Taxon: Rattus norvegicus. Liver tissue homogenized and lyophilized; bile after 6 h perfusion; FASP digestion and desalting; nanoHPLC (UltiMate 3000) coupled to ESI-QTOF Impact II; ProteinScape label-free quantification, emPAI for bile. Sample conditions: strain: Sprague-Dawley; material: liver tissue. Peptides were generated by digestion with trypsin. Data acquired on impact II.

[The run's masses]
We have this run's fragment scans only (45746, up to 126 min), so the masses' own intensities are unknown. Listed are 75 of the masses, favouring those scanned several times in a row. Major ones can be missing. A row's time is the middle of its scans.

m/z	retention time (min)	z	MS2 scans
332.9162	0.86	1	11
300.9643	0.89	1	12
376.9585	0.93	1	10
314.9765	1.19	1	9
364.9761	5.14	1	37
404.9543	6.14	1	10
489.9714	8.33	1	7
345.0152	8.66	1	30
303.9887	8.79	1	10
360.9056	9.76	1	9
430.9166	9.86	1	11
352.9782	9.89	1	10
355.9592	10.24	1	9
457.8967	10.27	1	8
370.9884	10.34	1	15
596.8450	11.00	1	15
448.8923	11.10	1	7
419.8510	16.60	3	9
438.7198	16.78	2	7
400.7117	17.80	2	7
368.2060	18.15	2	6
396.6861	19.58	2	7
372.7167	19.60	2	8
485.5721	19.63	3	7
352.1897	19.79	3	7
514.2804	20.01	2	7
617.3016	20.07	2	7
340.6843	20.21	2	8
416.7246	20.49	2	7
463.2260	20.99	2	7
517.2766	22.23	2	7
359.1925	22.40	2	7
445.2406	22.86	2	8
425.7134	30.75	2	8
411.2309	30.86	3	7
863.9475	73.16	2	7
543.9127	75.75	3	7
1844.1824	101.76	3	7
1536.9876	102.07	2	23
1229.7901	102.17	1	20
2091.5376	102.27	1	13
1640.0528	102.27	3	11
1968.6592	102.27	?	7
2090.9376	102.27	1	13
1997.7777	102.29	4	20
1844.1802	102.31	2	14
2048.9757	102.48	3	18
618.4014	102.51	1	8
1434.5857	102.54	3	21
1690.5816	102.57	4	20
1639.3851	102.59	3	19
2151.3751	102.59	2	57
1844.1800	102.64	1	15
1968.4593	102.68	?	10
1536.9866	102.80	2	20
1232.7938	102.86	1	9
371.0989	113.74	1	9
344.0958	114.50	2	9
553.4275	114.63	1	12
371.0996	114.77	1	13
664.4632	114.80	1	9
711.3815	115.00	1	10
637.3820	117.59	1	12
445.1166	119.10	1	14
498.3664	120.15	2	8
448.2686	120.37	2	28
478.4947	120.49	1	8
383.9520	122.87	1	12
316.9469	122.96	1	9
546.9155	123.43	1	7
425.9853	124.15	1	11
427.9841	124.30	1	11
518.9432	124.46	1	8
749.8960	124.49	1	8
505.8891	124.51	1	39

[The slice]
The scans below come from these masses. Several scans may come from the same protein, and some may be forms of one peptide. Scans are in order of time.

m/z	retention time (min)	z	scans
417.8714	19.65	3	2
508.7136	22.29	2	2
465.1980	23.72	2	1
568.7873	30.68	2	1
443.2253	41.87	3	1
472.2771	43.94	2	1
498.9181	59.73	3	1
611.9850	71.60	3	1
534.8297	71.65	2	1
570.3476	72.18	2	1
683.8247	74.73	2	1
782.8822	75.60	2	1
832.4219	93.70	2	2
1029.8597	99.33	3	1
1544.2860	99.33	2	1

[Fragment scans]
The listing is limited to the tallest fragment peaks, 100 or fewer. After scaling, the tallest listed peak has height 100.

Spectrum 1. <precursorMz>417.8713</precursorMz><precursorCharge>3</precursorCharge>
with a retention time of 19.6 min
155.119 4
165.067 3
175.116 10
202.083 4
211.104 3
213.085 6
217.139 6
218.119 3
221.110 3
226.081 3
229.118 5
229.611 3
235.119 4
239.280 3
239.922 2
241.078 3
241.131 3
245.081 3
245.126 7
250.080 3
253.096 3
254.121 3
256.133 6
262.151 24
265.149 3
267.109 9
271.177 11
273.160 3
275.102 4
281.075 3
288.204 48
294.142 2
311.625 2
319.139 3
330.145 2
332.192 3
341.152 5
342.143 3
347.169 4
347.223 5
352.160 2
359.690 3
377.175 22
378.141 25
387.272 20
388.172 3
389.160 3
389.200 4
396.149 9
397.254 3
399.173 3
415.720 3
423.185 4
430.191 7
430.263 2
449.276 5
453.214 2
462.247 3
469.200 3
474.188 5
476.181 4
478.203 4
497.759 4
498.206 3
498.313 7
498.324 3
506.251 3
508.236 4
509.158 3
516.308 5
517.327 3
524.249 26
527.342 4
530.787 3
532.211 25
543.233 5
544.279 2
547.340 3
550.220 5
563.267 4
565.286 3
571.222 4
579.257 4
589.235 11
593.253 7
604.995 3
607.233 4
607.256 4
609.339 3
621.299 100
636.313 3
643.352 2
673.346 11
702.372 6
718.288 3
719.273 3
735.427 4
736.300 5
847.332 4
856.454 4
Fragment ions:
m/z 175.116: y1 +R
m/z 288.204: y2 +L
m/z 387.272: y3 +V
m/z 516.308: y4 +E
m/z 702.372: y6 +GE
m/z 856.454: y8 +PG
m/z 396.149: b3 +EEH
m/z 550.220: b5 +PG
m/z 607.256: b6 +G
m/z 736.300: b7 +E
m/z 271.177: y2-NH3
m/z 498.313: y4-H2O
m/z 241.078: b2-H2O
m/z 378.141: b3-H2O
m/z 532.211: b5-H2O
m/z 589.235: b6-H2O
m/z 718.288: b7-H2O
m/z 847.332: b8-H2O
Proposed peptide: EEHPGGEEVLR
Posterior probability: 99%
From: Cytochrome b5 (Cyb5a, P00173)

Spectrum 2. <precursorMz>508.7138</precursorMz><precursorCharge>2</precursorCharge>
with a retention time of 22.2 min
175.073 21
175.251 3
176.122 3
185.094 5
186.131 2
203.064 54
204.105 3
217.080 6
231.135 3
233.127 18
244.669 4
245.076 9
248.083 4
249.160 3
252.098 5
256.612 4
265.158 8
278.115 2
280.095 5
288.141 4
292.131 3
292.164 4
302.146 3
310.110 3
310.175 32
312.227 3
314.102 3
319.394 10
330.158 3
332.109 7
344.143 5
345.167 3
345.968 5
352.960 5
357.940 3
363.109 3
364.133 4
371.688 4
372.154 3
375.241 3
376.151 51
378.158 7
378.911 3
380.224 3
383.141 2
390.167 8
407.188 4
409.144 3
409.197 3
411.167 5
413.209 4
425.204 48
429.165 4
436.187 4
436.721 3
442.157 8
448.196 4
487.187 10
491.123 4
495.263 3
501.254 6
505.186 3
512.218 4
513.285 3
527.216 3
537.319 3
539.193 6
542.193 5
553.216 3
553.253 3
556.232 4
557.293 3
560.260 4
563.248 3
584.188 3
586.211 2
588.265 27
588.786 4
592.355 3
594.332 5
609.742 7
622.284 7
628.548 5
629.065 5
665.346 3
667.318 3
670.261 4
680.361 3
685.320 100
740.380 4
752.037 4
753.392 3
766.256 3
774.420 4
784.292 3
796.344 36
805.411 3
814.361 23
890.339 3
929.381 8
Fragment ions:
m/z 310.175: y2 +YK
m/z 425.204: y3 +D
m/z 588.265: y4 +Y
m/z 685.320: y5 +P
m/z 814.361: y6 +E
m/z 929.381: y7 +D
m/z 203.064: b2 +SD
m/z 332.109: b3 +E
m/z 429.165: b4 +P
m/z 292.164: y2-H2O
m/z 407.188: y3-H2O
m/z 667.318: y5-H2O
m/z 796.344: y6-H2O
m/z 314.102: b3-H2O
m/z 175.073: a2
m/z 217.080: int(DE-CO)
m/z 245.076: int(DE)
m/z 372.154: int(EPY-H2O)
m/z 376.151: int(PYD)
m/z 390.167: int(EPY)
m/z 442.157: int(YDY)
Proposed peptide: SDEPYDYK
Posterior probability: 99%
From: Kynurenine--oxoglutarate transaminase 3 (Kyat3, Q58FK9)

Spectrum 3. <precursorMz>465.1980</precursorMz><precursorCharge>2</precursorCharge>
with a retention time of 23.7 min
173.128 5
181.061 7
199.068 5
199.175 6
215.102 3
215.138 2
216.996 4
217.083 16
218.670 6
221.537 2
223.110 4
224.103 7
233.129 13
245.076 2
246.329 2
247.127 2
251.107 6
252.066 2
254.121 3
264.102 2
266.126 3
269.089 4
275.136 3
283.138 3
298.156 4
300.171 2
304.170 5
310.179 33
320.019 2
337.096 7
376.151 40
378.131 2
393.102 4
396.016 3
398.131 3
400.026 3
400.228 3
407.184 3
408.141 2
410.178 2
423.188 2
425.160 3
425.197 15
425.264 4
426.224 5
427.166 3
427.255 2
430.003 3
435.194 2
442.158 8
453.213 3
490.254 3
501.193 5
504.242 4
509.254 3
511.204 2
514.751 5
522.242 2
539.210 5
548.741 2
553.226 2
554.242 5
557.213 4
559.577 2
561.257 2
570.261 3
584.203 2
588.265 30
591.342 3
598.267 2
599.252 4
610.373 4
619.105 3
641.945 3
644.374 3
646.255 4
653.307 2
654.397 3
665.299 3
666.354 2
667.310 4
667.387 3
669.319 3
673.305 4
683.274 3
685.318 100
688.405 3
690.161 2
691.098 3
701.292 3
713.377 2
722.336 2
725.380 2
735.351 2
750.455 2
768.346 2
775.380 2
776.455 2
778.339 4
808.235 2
Relative to scan 2, this peptide measures about 87.03 Da lighter. The peaks in common include that scan's y2, y4 and y5. Moved by the same mass: scan 2's b3 to 245.076 (b2 here).
Fragment ions:
m/z 310.179: y2 +YK
m/z 588.265: y4 +YD
m/z 685.318: y5 +P
m/z 245.076: b2 +DE
m/z 667.310: y5-H2O
m/z 217.083: a2
m/z 376.151: int(PYD)
m/z 442.158: int(YDY)
m/z 539.210: int(PYDY)
Proposed peptide: DEPYDYK
Posterior probability: 90%
From: Kynurenine--oxoglutarate transaminase 3 (Kyat3, Q58FK9)

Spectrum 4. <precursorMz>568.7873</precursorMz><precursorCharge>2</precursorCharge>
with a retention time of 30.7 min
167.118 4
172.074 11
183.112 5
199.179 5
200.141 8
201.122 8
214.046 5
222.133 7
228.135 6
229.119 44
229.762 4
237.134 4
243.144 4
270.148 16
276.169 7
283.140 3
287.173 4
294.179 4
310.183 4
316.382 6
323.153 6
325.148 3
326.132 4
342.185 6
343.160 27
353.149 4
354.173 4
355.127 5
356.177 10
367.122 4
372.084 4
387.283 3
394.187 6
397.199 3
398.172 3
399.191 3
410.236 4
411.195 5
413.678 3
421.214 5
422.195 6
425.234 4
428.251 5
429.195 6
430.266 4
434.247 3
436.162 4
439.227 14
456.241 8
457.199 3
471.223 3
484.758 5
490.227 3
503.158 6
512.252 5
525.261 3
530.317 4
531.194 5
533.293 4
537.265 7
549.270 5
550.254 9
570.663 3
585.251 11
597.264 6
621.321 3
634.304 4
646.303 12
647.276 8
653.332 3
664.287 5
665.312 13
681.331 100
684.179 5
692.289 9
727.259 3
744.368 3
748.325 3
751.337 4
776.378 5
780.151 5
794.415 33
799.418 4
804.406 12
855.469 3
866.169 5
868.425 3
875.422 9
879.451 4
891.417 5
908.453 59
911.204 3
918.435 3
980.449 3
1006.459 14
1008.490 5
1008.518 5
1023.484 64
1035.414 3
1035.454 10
Fragment ions:
m/z 276.169: y2 +TR
m/z 439.227: y3 +Y
m/z 681.331: y5 +NQ
m/z 794.415: y6 +L
m/z 908.453: y7 +N
m/z 1023.484: y8 +D
m/z 512.252: y8^2
m/z 229.119: b2 +ID
m/z 343.160: b3 +N
m/z 456.241: b4 +L
m/z 421.214: y3-H2O
m/z 549.270: y4-H2O
m/z 550.254: y4-NH3
m/z 891.417: y7-NH3
m/z 1006.459: y8-NH3
m/z 325.148: b3-H2O
m/z 326.132: b3-NH3
m/z 201.122: a2
m/z 428.251: a4
m/z 200.141: int(NL-CO)
m/z 228.135: int(NL)
Proposed peptide: IDNLNQYTR
Posterior probability: 99%
From: Kynurenine--oxoglutarate transaminase 3 (Kyat3, Q58FK9)

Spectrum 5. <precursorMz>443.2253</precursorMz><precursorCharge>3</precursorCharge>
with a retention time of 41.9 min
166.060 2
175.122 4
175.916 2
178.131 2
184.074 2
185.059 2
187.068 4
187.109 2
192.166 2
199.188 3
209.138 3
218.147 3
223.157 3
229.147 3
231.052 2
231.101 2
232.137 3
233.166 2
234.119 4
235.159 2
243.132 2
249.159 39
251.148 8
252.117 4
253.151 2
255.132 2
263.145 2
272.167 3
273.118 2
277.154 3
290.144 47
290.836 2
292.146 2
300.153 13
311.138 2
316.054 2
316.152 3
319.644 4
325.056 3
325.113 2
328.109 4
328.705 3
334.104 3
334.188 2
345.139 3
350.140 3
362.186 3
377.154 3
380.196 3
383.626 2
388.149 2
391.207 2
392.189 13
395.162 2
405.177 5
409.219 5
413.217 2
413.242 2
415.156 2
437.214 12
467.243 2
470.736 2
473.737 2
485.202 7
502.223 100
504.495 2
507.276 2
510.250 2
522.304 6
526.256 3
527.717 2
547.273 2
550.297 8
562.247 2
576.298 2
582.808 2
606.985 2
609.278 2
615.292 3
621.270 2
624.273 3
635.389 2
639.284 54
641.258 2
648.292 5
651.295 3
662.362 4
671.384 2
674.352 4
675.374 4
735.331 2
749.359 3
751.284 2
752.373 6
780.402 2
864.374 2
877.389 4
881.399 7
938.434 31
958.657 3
Fragment ions:
m/z 175.122: y1 +R
m/z 290.144: y2 +D
m/z 405.177: y3 +D
m/z 502.223: y4 +P
m/z 639.284: y5 +H
m/z 752.373: y6 +L
m/z 881.399: y7 +E
m/z 938.434: y8 +G
m/z 526.256: y9^2 +I
m/z 582.808: y10^2 +I
m/z 277.154: b2 +YI
m/z 576.298: b5 +IGE
m/z 273.118: y2-NH3
m/z 388.149: y3-NH3
m/z 485.202: y4-NH3
m/z 621.270: y5-H2O
m/z 311.138: y5-H2O^2
m/z 735.331: y6-NH3
m/z 864.374: y7-NH3
m/z 671.384: b6-H2O
m/z 249.159: a2
m/z 437.214: prec-H2O^3
m/z 243.132: int(EL)
m/z 251.148: int(LH)
m/z 300.153: int(IGE)
m/z 413.242: int(IIGE)
Proposed peptide: YIIGELHPDDR
Posterior probability: 99%
From: Cytochrome b5 (Cyb5a, P00173)

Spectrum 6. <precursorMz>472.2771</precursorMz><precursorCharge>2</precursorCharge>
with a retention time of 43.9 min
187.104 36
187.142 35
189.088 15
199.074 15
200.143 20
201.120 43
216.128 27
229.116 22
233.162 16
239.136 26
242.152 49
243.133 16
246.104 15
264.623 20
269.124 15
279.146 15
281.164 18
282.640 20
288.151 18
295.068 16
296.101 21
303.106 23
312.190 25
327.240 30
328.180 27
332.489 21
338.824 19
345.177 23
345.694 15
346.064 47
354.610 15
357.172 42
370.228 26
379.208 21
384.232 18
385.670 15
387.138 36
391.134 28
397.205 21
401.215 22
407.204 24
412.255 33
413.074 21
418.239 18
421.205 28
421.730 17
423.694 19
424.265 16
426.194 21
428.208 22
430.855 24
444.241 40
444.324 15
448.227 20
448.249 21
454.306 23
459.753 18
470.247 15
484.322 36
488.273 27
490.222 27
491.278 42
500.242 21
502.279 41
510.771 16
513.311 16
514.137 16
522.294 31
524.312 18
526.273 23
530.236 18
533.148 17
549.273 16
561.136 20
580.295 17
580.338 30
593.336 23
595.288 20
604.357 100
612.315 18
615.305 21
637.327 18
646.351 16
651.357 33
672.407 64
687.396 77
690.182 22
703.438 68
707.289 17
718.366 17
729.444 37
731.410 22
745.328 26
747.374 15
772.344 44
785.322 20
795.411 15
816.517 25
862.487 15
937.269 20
Fragment ions: none made
Proposed peptide: none found

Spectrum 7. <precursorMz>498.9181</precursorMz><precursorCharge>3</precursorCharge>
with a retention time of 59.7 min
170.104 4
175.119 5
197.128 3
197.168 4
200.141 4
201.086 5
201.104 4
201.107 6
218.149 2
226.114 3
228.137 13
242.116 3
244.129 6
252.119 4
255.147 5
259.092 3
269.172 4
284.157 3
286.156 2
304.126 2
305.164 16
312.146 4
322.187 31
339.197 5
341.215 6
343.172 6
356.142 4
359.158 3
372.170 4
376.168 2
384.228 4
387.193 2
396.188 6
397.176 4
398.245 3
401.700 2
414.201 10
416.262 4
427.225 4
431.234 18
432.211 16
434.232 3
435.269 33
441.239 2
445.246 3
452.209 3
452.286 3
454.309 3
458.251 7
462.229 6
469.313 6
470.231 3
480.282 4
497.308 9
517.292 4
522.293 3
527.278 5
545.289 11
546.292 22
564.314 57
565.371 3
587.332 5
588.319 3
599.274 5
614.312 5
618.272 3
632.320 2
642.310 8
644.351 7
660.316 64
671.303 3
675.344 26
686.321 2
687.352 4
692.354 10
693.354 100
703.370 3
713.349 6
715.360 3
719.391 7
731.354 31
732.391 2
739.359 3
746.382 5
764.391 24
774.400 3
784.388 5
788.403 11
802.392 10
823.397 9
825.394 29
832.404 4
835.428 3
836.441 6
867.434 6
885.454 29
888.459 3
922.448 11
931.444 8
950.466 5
Fragment ions:
m/z 175.119: y1 +R
m/z 322.187: y2 +F
m/z 435.269: y3 +I
m/z 564.314: y4 +E
m/z 693.354: y5 +E
m/z 764.391: y6 +A
m/z 835.428: y7 +A
m/z 950.466: y8 +D
m/z 244.129: b2 +KD
m/z 432.211: b4 +ST
m/z 545.289: b5 +L
m/z 660.316: b6 +D
m/z 731.354: b7 +A
m/z 802.392: b8 +A
m/z 401.700: b8^2
m/z 931.444: b9 +E
m/z 305.164: y2-NH3
m/z 675.344: y5-H2O
m/z 746.382: y6-H2O
m/z 414.201: b4-H2O
m/z 527.278: b5-H2O
m/z 642.310: b6-H2O
m/z 713.349: b7-H2O
m/z 784.388: b8-H2O
m/z 632.320: a6
m/z 774.400: a8
m/z 201.086: int(AE)
m/z 259.092: int(EE)
Proposed peptide: KDSTLDAAEEIFR
Posterior probability: 99%
From: Kynurenine--oxoglutarate transaminase 3 (Kyat3, Q58FK9)

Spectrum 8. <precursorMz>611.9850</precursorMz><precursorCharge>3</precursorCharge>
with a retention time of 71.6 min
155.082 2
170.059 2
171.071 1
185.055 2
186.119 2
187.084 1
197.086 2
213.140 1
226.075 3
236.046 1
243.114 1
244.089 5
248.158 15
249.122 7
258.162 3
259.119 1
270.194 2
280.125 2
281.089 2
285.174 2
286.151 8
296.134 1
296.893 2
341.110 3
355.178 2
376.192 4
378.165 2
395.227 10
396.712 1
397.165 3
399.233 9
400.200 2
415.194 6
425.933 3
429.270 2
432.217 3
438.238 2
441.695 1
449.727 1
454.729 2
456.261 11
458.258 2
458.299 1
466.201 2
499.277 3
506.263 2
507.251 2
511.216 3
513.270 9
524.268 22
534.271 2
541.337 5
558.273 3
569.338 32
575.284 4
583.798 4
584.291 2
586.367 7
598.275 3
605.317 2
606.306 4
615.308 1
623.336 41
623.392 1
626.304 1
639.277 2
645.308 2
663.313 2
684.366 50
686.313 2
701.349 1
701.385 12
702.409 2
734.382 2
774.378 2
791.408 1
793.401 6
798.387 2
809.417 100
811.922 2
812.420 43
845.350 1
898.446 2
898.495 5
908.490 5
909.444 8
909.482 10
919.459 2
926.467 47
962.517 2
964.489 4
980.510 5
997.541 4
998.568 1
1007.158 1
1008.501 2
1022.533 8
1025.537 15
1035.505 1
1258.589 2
Fragment ions:
m/z 248.158: y2 +TK
m/z 395.227: y3 +F
m/z 524.268: y4 +E
m/z 623.336: y5 +V
m/z 809.417: y6 +W
m/z 908.490: y7 +V
m/z 1022.533: y8 +N
m/z 270.194: b2 +RI
m/z 399.233: b3 +E
m/z 456.261: b4 +G
m/z 569.338: b5 +L
m/z 285.174: b5^2
m/z 684.366: b6 +D
m/z 812.420: b7 +Q
m/z 926.467: b8 +N
m/z 1025.537: b9 +V
m/z 513.270: b9^2
m/z 606.306: b10^2 +W
m/z 506.263: y4-H2O
m/z 507.251: y4-NH3
m/z 791.408: y6-H2O
m/z 774.378: y13-NH3^2
m/z 438.238: b4-H2O
m/z 909.444: b8-NH3
m/z 454.729: b8-H2O^2
m/z 1008.501: b9-NH3
m/z 997.541: a9
m/z 244.089: int(DQ)
m/z 249.122: int(FT)
m/z 258.162: int(VW-CO)
m/z 286.151: int(VW)
m/z 378.165: int(EFT)
m/z 415.194: int(WVE)
Proposed peptide: RIEGLDQNVWVEFTK
Posterior probability: 99%
From: Kynurenine--oxoglutarate transaminase 3 (Kyat3, Q58FK9)

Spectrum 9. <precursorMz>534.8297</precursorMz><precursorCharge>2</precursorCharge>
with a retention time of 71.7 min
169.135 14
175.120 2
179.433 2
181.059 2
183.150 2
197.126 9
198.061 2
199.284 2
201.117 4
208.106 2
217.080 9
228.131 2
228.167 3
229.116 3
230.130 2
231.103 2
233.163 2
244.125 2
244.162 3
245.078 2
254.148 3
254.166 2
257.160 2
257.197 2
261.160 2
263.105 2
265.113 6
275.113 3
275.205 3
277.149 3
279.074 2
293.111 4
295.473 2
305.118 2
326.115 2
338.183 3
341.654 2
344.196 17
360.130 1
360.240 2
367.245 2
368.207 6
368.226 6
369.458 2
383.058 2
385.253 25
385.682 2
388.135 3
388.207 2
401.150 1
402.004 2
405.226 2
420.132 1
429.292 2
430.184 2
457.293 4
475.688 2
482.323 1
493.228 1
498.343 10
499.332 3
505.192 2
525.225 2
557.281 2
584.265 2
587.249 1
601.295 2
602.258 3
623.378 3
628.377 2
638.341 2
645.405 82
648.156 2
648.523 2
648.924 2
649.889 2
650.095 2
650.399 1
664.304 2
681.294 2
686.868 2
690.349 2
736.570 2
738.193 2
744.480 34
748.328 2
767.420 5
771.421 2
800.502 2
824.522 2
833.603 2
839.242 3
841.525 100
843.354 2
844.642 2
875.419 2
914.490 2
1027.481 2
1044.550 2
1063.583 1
Fragment ions:
m/z 175.120: y1 +R
m/z 385.253: y3 +PL
m/z 498.343: y4 +I
m/z 645.405: y5 +F
m/z 744.480: y6 +V
m/z 841.525: y7 +P
m/z 228.131: b3 +GAV
m/z 367.245: y3-H2O
m/z 368.226: y3-NH3
m/z 628.377: y5-NH3
m/z 197.126: int(VP)
m/z 233.163: int(FI-CO)
m/z 261.160: int(FI)
m/z 344.196: int(PVF)
Proposed peptide: GAVPVFIPLR
Posterior probability: 99%
From: Kynurenine--oxoglutarate transaminase 3 (Kyat3, Q58FK9)

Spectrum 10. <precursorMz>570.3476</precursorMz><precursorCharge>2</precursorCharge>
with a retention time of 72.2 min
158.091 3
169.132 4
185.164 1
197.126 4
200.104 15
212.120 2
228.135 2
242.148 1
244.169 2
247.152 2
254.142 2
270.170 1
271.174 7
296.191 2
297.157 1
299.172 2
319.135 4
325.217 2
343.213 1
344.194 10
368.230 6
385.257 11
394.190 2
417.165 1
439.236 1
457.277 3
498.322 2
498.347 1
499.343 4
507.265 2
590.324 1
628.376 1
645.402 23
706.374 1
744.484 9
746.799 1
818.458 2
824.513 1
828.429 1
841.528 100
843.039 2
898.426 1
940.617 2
Relative to scan 9, the neutral mass is about 71.04 Da heavier. Recurring here: that scan's y3, y4, y5, y6 and y7. Moved by the same mass: that scan's b3 to 299.172 (b4 here).
Fragment ions:
m/z 385.257: y3 +PLR
m/z 498.347: y4 +I
m/z 645.402: y5 +F
m/z 744.484: y6 +V
m/z 841.528: y7 +P
m/z 200.104: b3 +AGA
m/z 299.172: b4 +V
m/z 158.091: y1-NH3
m/z 271.174: y2-NH3
m/z 368.230: y3-NH3
m/z 628.376: y5-NH3
m/z 824.513: y7-NH3
m/z 228.135: int(GAV)
Proposed peptide: AGAVPVFIPLR
Posterior probability: 99%
From: Kynurenine--oxoglutarate transaminase 3 (Kyat3, Q58FK9)

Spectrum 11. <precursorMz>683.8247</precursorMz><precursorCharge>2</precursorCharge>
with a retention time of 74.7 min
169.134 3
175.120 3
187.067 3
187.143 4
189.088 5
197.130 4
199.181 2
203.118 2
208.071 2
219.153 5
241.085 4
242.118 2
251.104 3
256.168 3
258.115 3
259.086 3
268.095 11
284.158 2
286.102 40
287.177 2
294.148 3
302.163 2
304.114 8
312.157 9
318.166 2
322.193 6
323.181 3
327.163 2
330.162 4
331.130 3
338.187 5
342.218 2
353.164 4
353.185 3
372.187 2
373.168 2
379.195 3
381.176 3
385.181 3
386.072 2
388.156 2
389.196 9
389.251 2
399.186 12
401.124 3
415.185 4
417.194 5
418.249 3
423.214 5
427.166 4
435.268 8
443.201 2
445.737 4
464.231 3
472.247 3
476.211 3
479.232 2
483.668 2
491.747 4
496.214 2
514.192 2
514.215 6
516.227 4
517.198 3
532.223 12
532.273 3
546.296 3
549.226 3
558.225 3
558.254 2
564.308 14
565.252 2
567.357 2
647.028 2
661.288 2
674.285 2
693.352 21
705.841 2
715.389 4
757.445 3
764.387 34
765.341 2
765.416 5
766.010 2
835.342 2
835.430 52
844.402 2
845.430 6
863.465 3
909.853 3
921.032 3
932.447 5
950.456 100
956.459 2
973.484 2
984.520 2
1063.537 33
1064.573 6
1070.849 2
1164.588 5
Relative to scan 7, this peptide measures about 128.10 Da lighter. Recurring here: scan 7's y1, y2, y3, y4, y5, y6, y7 and y8. Moved by the same mass: scan 7's b4 to 304.114 (b3 here), b5 to 417.194 (b4 here), b6 to 532.223 (b5 here).
Fragment ions:
m/z 175.120: y1 +R
m/z 322.193: y2 +F
m/z 435.268: y3 +I
m/z 564.308: y4 +E
m/z 693.352: y5 +E
m/z 764.387: y6 +A
m/z 835.430: y7 +A
m/z 950.456: y8 +D
m/z 1063.537: y9 +L
m/z 532.273: y9^2
m/z 1164.588: y10 +T
m/z 304.114: b3 +DST
m/z 417.194: b4 +L
m/z 532.223: b5 +D
m/z 418.249: y3-NH3
m/z 546.296: y4-H2O
m/z 932.447: y8-H2O
m/z 286.102: b3-H2O
m/z 399.186: b4-H2O
m/z 514.215: b5-H2O
m/z 189.088: int(ST)
m/z 312.157: int(TLD-H2O)
m/z 330.162: int(TLD)
Proposed peptide: DSTLDAAEEIFR
Posterior probability: 99%
From: Kynurenine--oxoglutarate transaminase 3 (Kyat3, Q58FK9)

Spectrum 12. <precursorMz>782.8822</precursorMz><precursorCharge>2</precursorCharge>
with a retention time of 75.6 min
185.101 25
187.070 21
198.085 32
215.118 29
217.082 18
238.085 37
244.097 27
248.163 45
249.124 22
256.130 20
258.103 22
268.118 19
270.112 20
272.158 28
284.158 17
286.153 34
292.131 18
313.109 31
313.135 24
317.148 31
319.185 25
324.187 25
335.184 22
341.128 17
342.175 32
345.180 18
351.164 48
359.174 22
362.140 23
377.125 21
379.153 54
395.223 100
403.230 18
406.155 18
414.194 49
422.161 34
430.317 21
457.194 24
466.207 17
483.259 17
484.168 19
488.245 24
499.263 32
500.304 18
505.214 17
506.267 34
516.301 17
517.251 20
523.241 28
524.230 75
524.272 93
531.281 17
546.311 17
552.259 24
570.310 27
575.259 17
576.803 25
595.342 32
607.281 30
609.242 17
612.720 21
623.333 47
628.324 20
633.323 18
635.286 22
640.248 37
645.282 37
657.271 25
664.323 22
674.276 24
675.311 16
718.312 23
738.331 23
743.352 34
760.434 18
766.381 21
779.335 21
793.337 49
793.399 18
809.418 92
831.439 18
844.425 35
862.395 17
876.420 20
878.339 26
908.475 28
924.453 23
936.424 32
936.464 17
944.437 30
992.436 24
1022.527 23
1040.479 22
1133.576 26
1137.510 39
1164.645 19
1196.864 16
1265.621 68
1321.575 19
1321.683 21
Against scan 8, the neutral mass is about 269.18 Da lighter. Shared peaks include scan 8's y2, y3, y4, y5, y6, y7 and y8. Moved by the same mass: that scan's b8 to 657.271 (b6 here).
Fragment ions:
m/z 248.163: y2 +TK
m/z 395.223: y3 +F
m/z 524.272: y4 +E
m/z 623.333: y5 +V
m/z 809.418: y6 +W
m/z 908.475: y7 +V
m/z 1022.527: y8 +N
m/z 1265.621: y10 +DQ
m/z 633.323: y10^2
m/z 187.070: b2 +EG
m/z 657.271: b6
m/z 506.267: y4-H2O
m/z 1133.576: y9-NH3
m/z 640.248: b6-NH3
m/z 738.331: b7-H2O
m/z 272.158: a3
m/z 342.175: int(QNV)
m/z 414.194: int(GLDQ)
m/z 499.263: int(NVWV)
Proposed peptide: EGLDQNVWVEFTK
Posterior probability: 99%
From: Kynurenine--oxoglutarate transaminase 3 (Kyat3, Q58FK9)

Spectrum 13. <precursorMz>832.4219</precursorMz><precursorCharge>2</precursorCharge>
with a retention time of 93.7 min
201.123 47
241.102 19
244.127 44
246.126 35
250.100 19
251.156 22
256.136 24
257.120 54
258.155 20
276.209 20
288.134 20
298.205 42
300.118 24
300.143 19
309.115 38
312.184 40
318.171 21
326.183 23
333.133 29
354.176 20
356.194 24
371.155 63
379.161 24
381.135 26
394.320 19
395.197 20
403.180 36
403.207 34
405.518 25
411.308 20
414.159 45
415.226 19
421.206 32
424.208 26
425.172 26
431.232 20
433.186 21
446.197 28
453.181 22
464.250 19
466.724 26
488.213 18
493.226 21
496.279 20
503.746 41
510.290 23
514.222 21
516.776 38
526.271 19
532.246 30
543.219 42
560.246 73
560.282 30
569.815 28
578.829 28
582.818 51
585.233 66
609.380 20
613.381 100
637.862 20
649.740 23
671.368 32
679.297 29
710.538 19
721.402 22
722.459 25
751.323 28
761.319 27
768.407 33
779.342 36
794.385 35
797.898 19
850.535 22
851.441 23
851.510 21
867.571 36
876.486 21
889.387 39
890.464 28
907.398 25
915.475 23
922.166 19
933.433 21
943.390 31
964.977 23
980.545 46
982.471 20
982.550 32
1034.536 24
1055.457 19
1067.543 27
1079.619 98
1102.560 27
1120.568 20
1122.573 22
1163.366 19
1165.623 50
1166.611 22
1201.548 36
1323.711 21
Fragment ions:
m/z 312.184: y2 +HR
m/z 609.380: y5 +LAL
m/z 722.459: y6 +L
m/z 851.510: y7 +E
m/z 980.545: y8 +E
m/z 1079.619: y9 +V
m/z 585.233: b5
m/z 1055.457: b9
m/z 768.407: y13-NH3^2
m/z 381.135: b4-H2O
m/z 300.118: a3
Proposed peptide: [-17.0265]-QESAWVEELLALHR
Posterior probability: 90%
From: Ectonucleotide pyrophosphatase/phosphodiesterase family member 1 (Enpp1, Q924C3)

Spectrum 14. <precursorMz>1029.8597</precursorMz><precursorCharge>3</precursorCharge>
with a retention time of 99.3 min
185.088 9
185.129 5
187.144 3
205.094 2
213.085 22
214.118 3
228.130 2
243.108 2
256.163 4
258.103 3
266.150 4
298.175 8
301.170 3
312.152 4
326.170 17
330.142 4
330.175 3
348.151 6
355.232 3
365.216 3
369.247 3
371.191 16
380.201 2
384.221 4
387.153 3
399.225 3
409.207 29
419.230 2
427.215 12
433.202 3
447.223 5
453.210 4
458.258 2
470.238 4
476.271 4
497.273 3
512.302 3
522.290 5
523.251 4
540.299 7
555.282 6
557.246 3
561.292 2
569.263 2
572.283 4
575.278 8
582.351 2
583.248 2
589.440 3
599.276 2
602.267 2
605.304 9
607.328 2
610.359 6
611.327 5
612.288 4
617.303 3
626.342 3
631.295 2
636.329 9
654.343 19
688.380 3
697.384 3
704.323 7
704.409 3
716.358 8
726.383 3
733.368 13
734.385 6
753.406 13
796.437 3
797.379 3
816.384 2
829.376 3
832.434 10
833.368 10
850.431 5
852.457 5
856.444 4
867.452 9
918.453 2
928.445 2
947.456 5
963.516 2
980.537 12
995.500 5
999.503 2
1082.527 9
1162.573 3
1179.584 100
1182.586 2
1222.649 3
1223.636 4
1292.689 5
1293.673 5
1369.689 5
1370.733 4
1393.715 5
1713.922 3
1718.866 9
Fragment ions:
m/z 476.271: y4
m/z 605.304: y5 +E
m/z 733.368: y6 +Q
m/z 832.434: y7 +V
m/z 995.500: y8 +Y
m/z 1082.527: y9 +S
m/z 1179.584: y10 +P
m/z 1292.689: y11 +L
m/z 1393.715: y12 +T
m/z 1718.866: y15 +PDI
m/z 185.129: b2 +LA
m/z 256.163: b3 +A
m/z 371.191: b4 +D
m/z 555.282: b6 +PS
m/z 654.343: b7 +V
m/z 753.406: b8 +V
m/z 867.452: b9 +N
m/z 980.537: b10 +L
m/z 1222.649: b13 +GQG
m/z 1369.689: b14 +F
m/z 458.258: y4-H2O
m/z 716.358: y6-NH3
m/z 1162.573: y10-NH3
m/z 636.329: b7-H2O
m/z 850.431: b9-NH3
m/z 963.516: b10-NH3
m/z 213.085: int(DP)
m/z 214.118: int(VN)
m/z 243.108: int(GQG)
m/z 298.175: int(LPS)
m/z 326.170: int(PDI)
m/z 330.142: int(PSY-H2O)
m/z 348.151: int(PSY)
m/z 384.221: int(VNLG)
m/z 399.225: int(TLPS)
m/z 427.215: int(PDIT)
m/z 447.223: int(PSYV)
m/z 497.273: int(PSVVN)
m/z 540.299: int(PDITL)
m/z 575.278: int(PSYVQ)
m/z 704.323: int(PSYVQE)
Proposed peptide: LAADPSVVNLGQGFPDITLPSYVQEELSK
Posterior probability: 99%
From: Kynurenine--oxoglutarate transaminase 3 (Kyat3, Q58FK9)

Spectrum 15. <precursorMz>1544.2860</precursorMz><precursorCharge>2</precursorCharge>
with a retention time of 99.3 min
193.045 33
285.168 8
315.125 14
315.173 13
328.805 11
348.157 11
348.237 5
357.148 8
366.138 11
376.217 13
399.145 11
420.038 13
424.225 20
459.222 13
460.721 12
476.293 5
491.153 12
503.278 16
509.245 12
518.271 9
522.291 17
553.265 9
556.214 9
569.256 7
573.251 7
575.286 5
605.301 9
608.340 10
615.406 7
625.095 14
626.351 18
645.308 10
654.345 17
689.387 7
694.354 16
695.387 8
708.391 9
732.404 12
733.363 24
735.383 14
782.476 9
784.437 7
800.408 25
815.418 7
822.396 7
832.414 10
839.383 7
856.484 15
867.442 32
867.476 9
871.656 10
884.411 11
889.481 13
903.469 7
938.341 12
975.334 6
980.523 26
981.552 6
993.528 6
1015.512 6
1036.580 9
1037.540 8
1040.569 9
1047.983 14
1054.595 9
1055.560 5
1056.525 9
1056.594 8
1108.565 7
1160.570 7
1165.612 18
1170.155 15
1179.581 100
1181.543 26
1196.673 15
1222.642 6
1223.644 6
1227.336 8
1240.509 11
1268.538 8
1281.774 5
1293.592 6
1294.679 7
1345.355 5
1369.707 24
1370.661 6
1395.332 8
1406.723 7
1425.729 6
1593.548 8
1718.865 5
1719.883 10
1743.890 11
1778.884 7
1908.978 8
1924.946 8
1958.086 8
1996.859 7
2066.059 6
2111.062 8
The same neutral mass as scan 14, at another charge and at about the same time. The peaks in common include scan 14's b9, b10, b13, b14, y5, y6, y10 and y15.
Fragment ions:
m/z 605.301: y5
m/z 733.363: y6 +Q
m/z 1179.581: y10
m/z 1718.865: y15
m/z 654.345: b7
m/z 867.442: b9 +VN
m/z 980.523: b10 +L
m/z 1037.540: b11 +G
m/z 1165.612: b12 +Q
m/z 1222.642: b13 +G
m/z 1369.707: b14 +F
m/z 1908.978: b19
m/z 815.418: y7-NH3
m/z 735.383: b8-H2O
m/z 1778.884: b18-NH3
m/z 1223.644: b13+i
m/z 1719.883: y15+i
Proposed peptide: LAADPSVVNLGQGFPDITLPSYVQEELSK
Posterior probability: 90%
From: Kynurenine--oxoglutarate transaminase 3 (Kyat3, Q58FK9)

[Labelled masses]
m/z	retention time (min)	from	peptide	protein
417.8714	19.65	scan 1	EEHPGGEEVLR	Cyb5a
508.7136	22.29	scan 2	SDEPYDYK	Kyat3
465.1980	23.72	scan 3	DEPYDYK	Kyat3
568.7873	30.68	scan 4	IDNLNQYTR	Kyat3
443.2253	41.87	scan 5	YIIGELHPDDR	Cyb5a
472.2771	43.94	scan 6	unknown	-
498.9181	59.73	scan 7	KDSTLDAAEEIFR	Kyat3
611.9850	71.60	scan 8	RIEGLDQNVWVEFTK	Kyat3
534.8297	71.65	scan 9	GAVPVFIPLR	Kyat3
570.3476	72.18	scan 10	AGAVPVFIPLR	Kyat3
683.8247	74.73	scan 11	DSTLDAAEEIFR	Kyat3
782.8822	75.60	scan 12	EGLDQNVWVEFTK	Kyat3
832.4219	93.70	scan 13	[-17.0265]-QESAWVEELLALHR	Enpp1
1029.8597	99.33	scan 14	LAADPSVVNLGQGFPDITLPSYVQEELSK	Kyat3
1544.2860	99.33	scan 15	LAADPSVVNLGQGFPDITLPSYVQEELSK	Kyat3

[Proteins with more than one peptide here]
- Scans 1 and 5: 2 peptides of Cytochrome b5 (Cyb5a, P00173). These scans cover residues 42-52 and 79-89 of its 134 residues.
- Scans 2, 3, 4, 7, 8, 9, 10, 11, 12, 14 and 15: 10 peptides of Kynurenine--oxoglutarate transaminase 3 (Kyat3, Q58FK9). These scans cover residues 44-87, 91-99, 169-179, 389-396 and 435-447 of its 454 residues.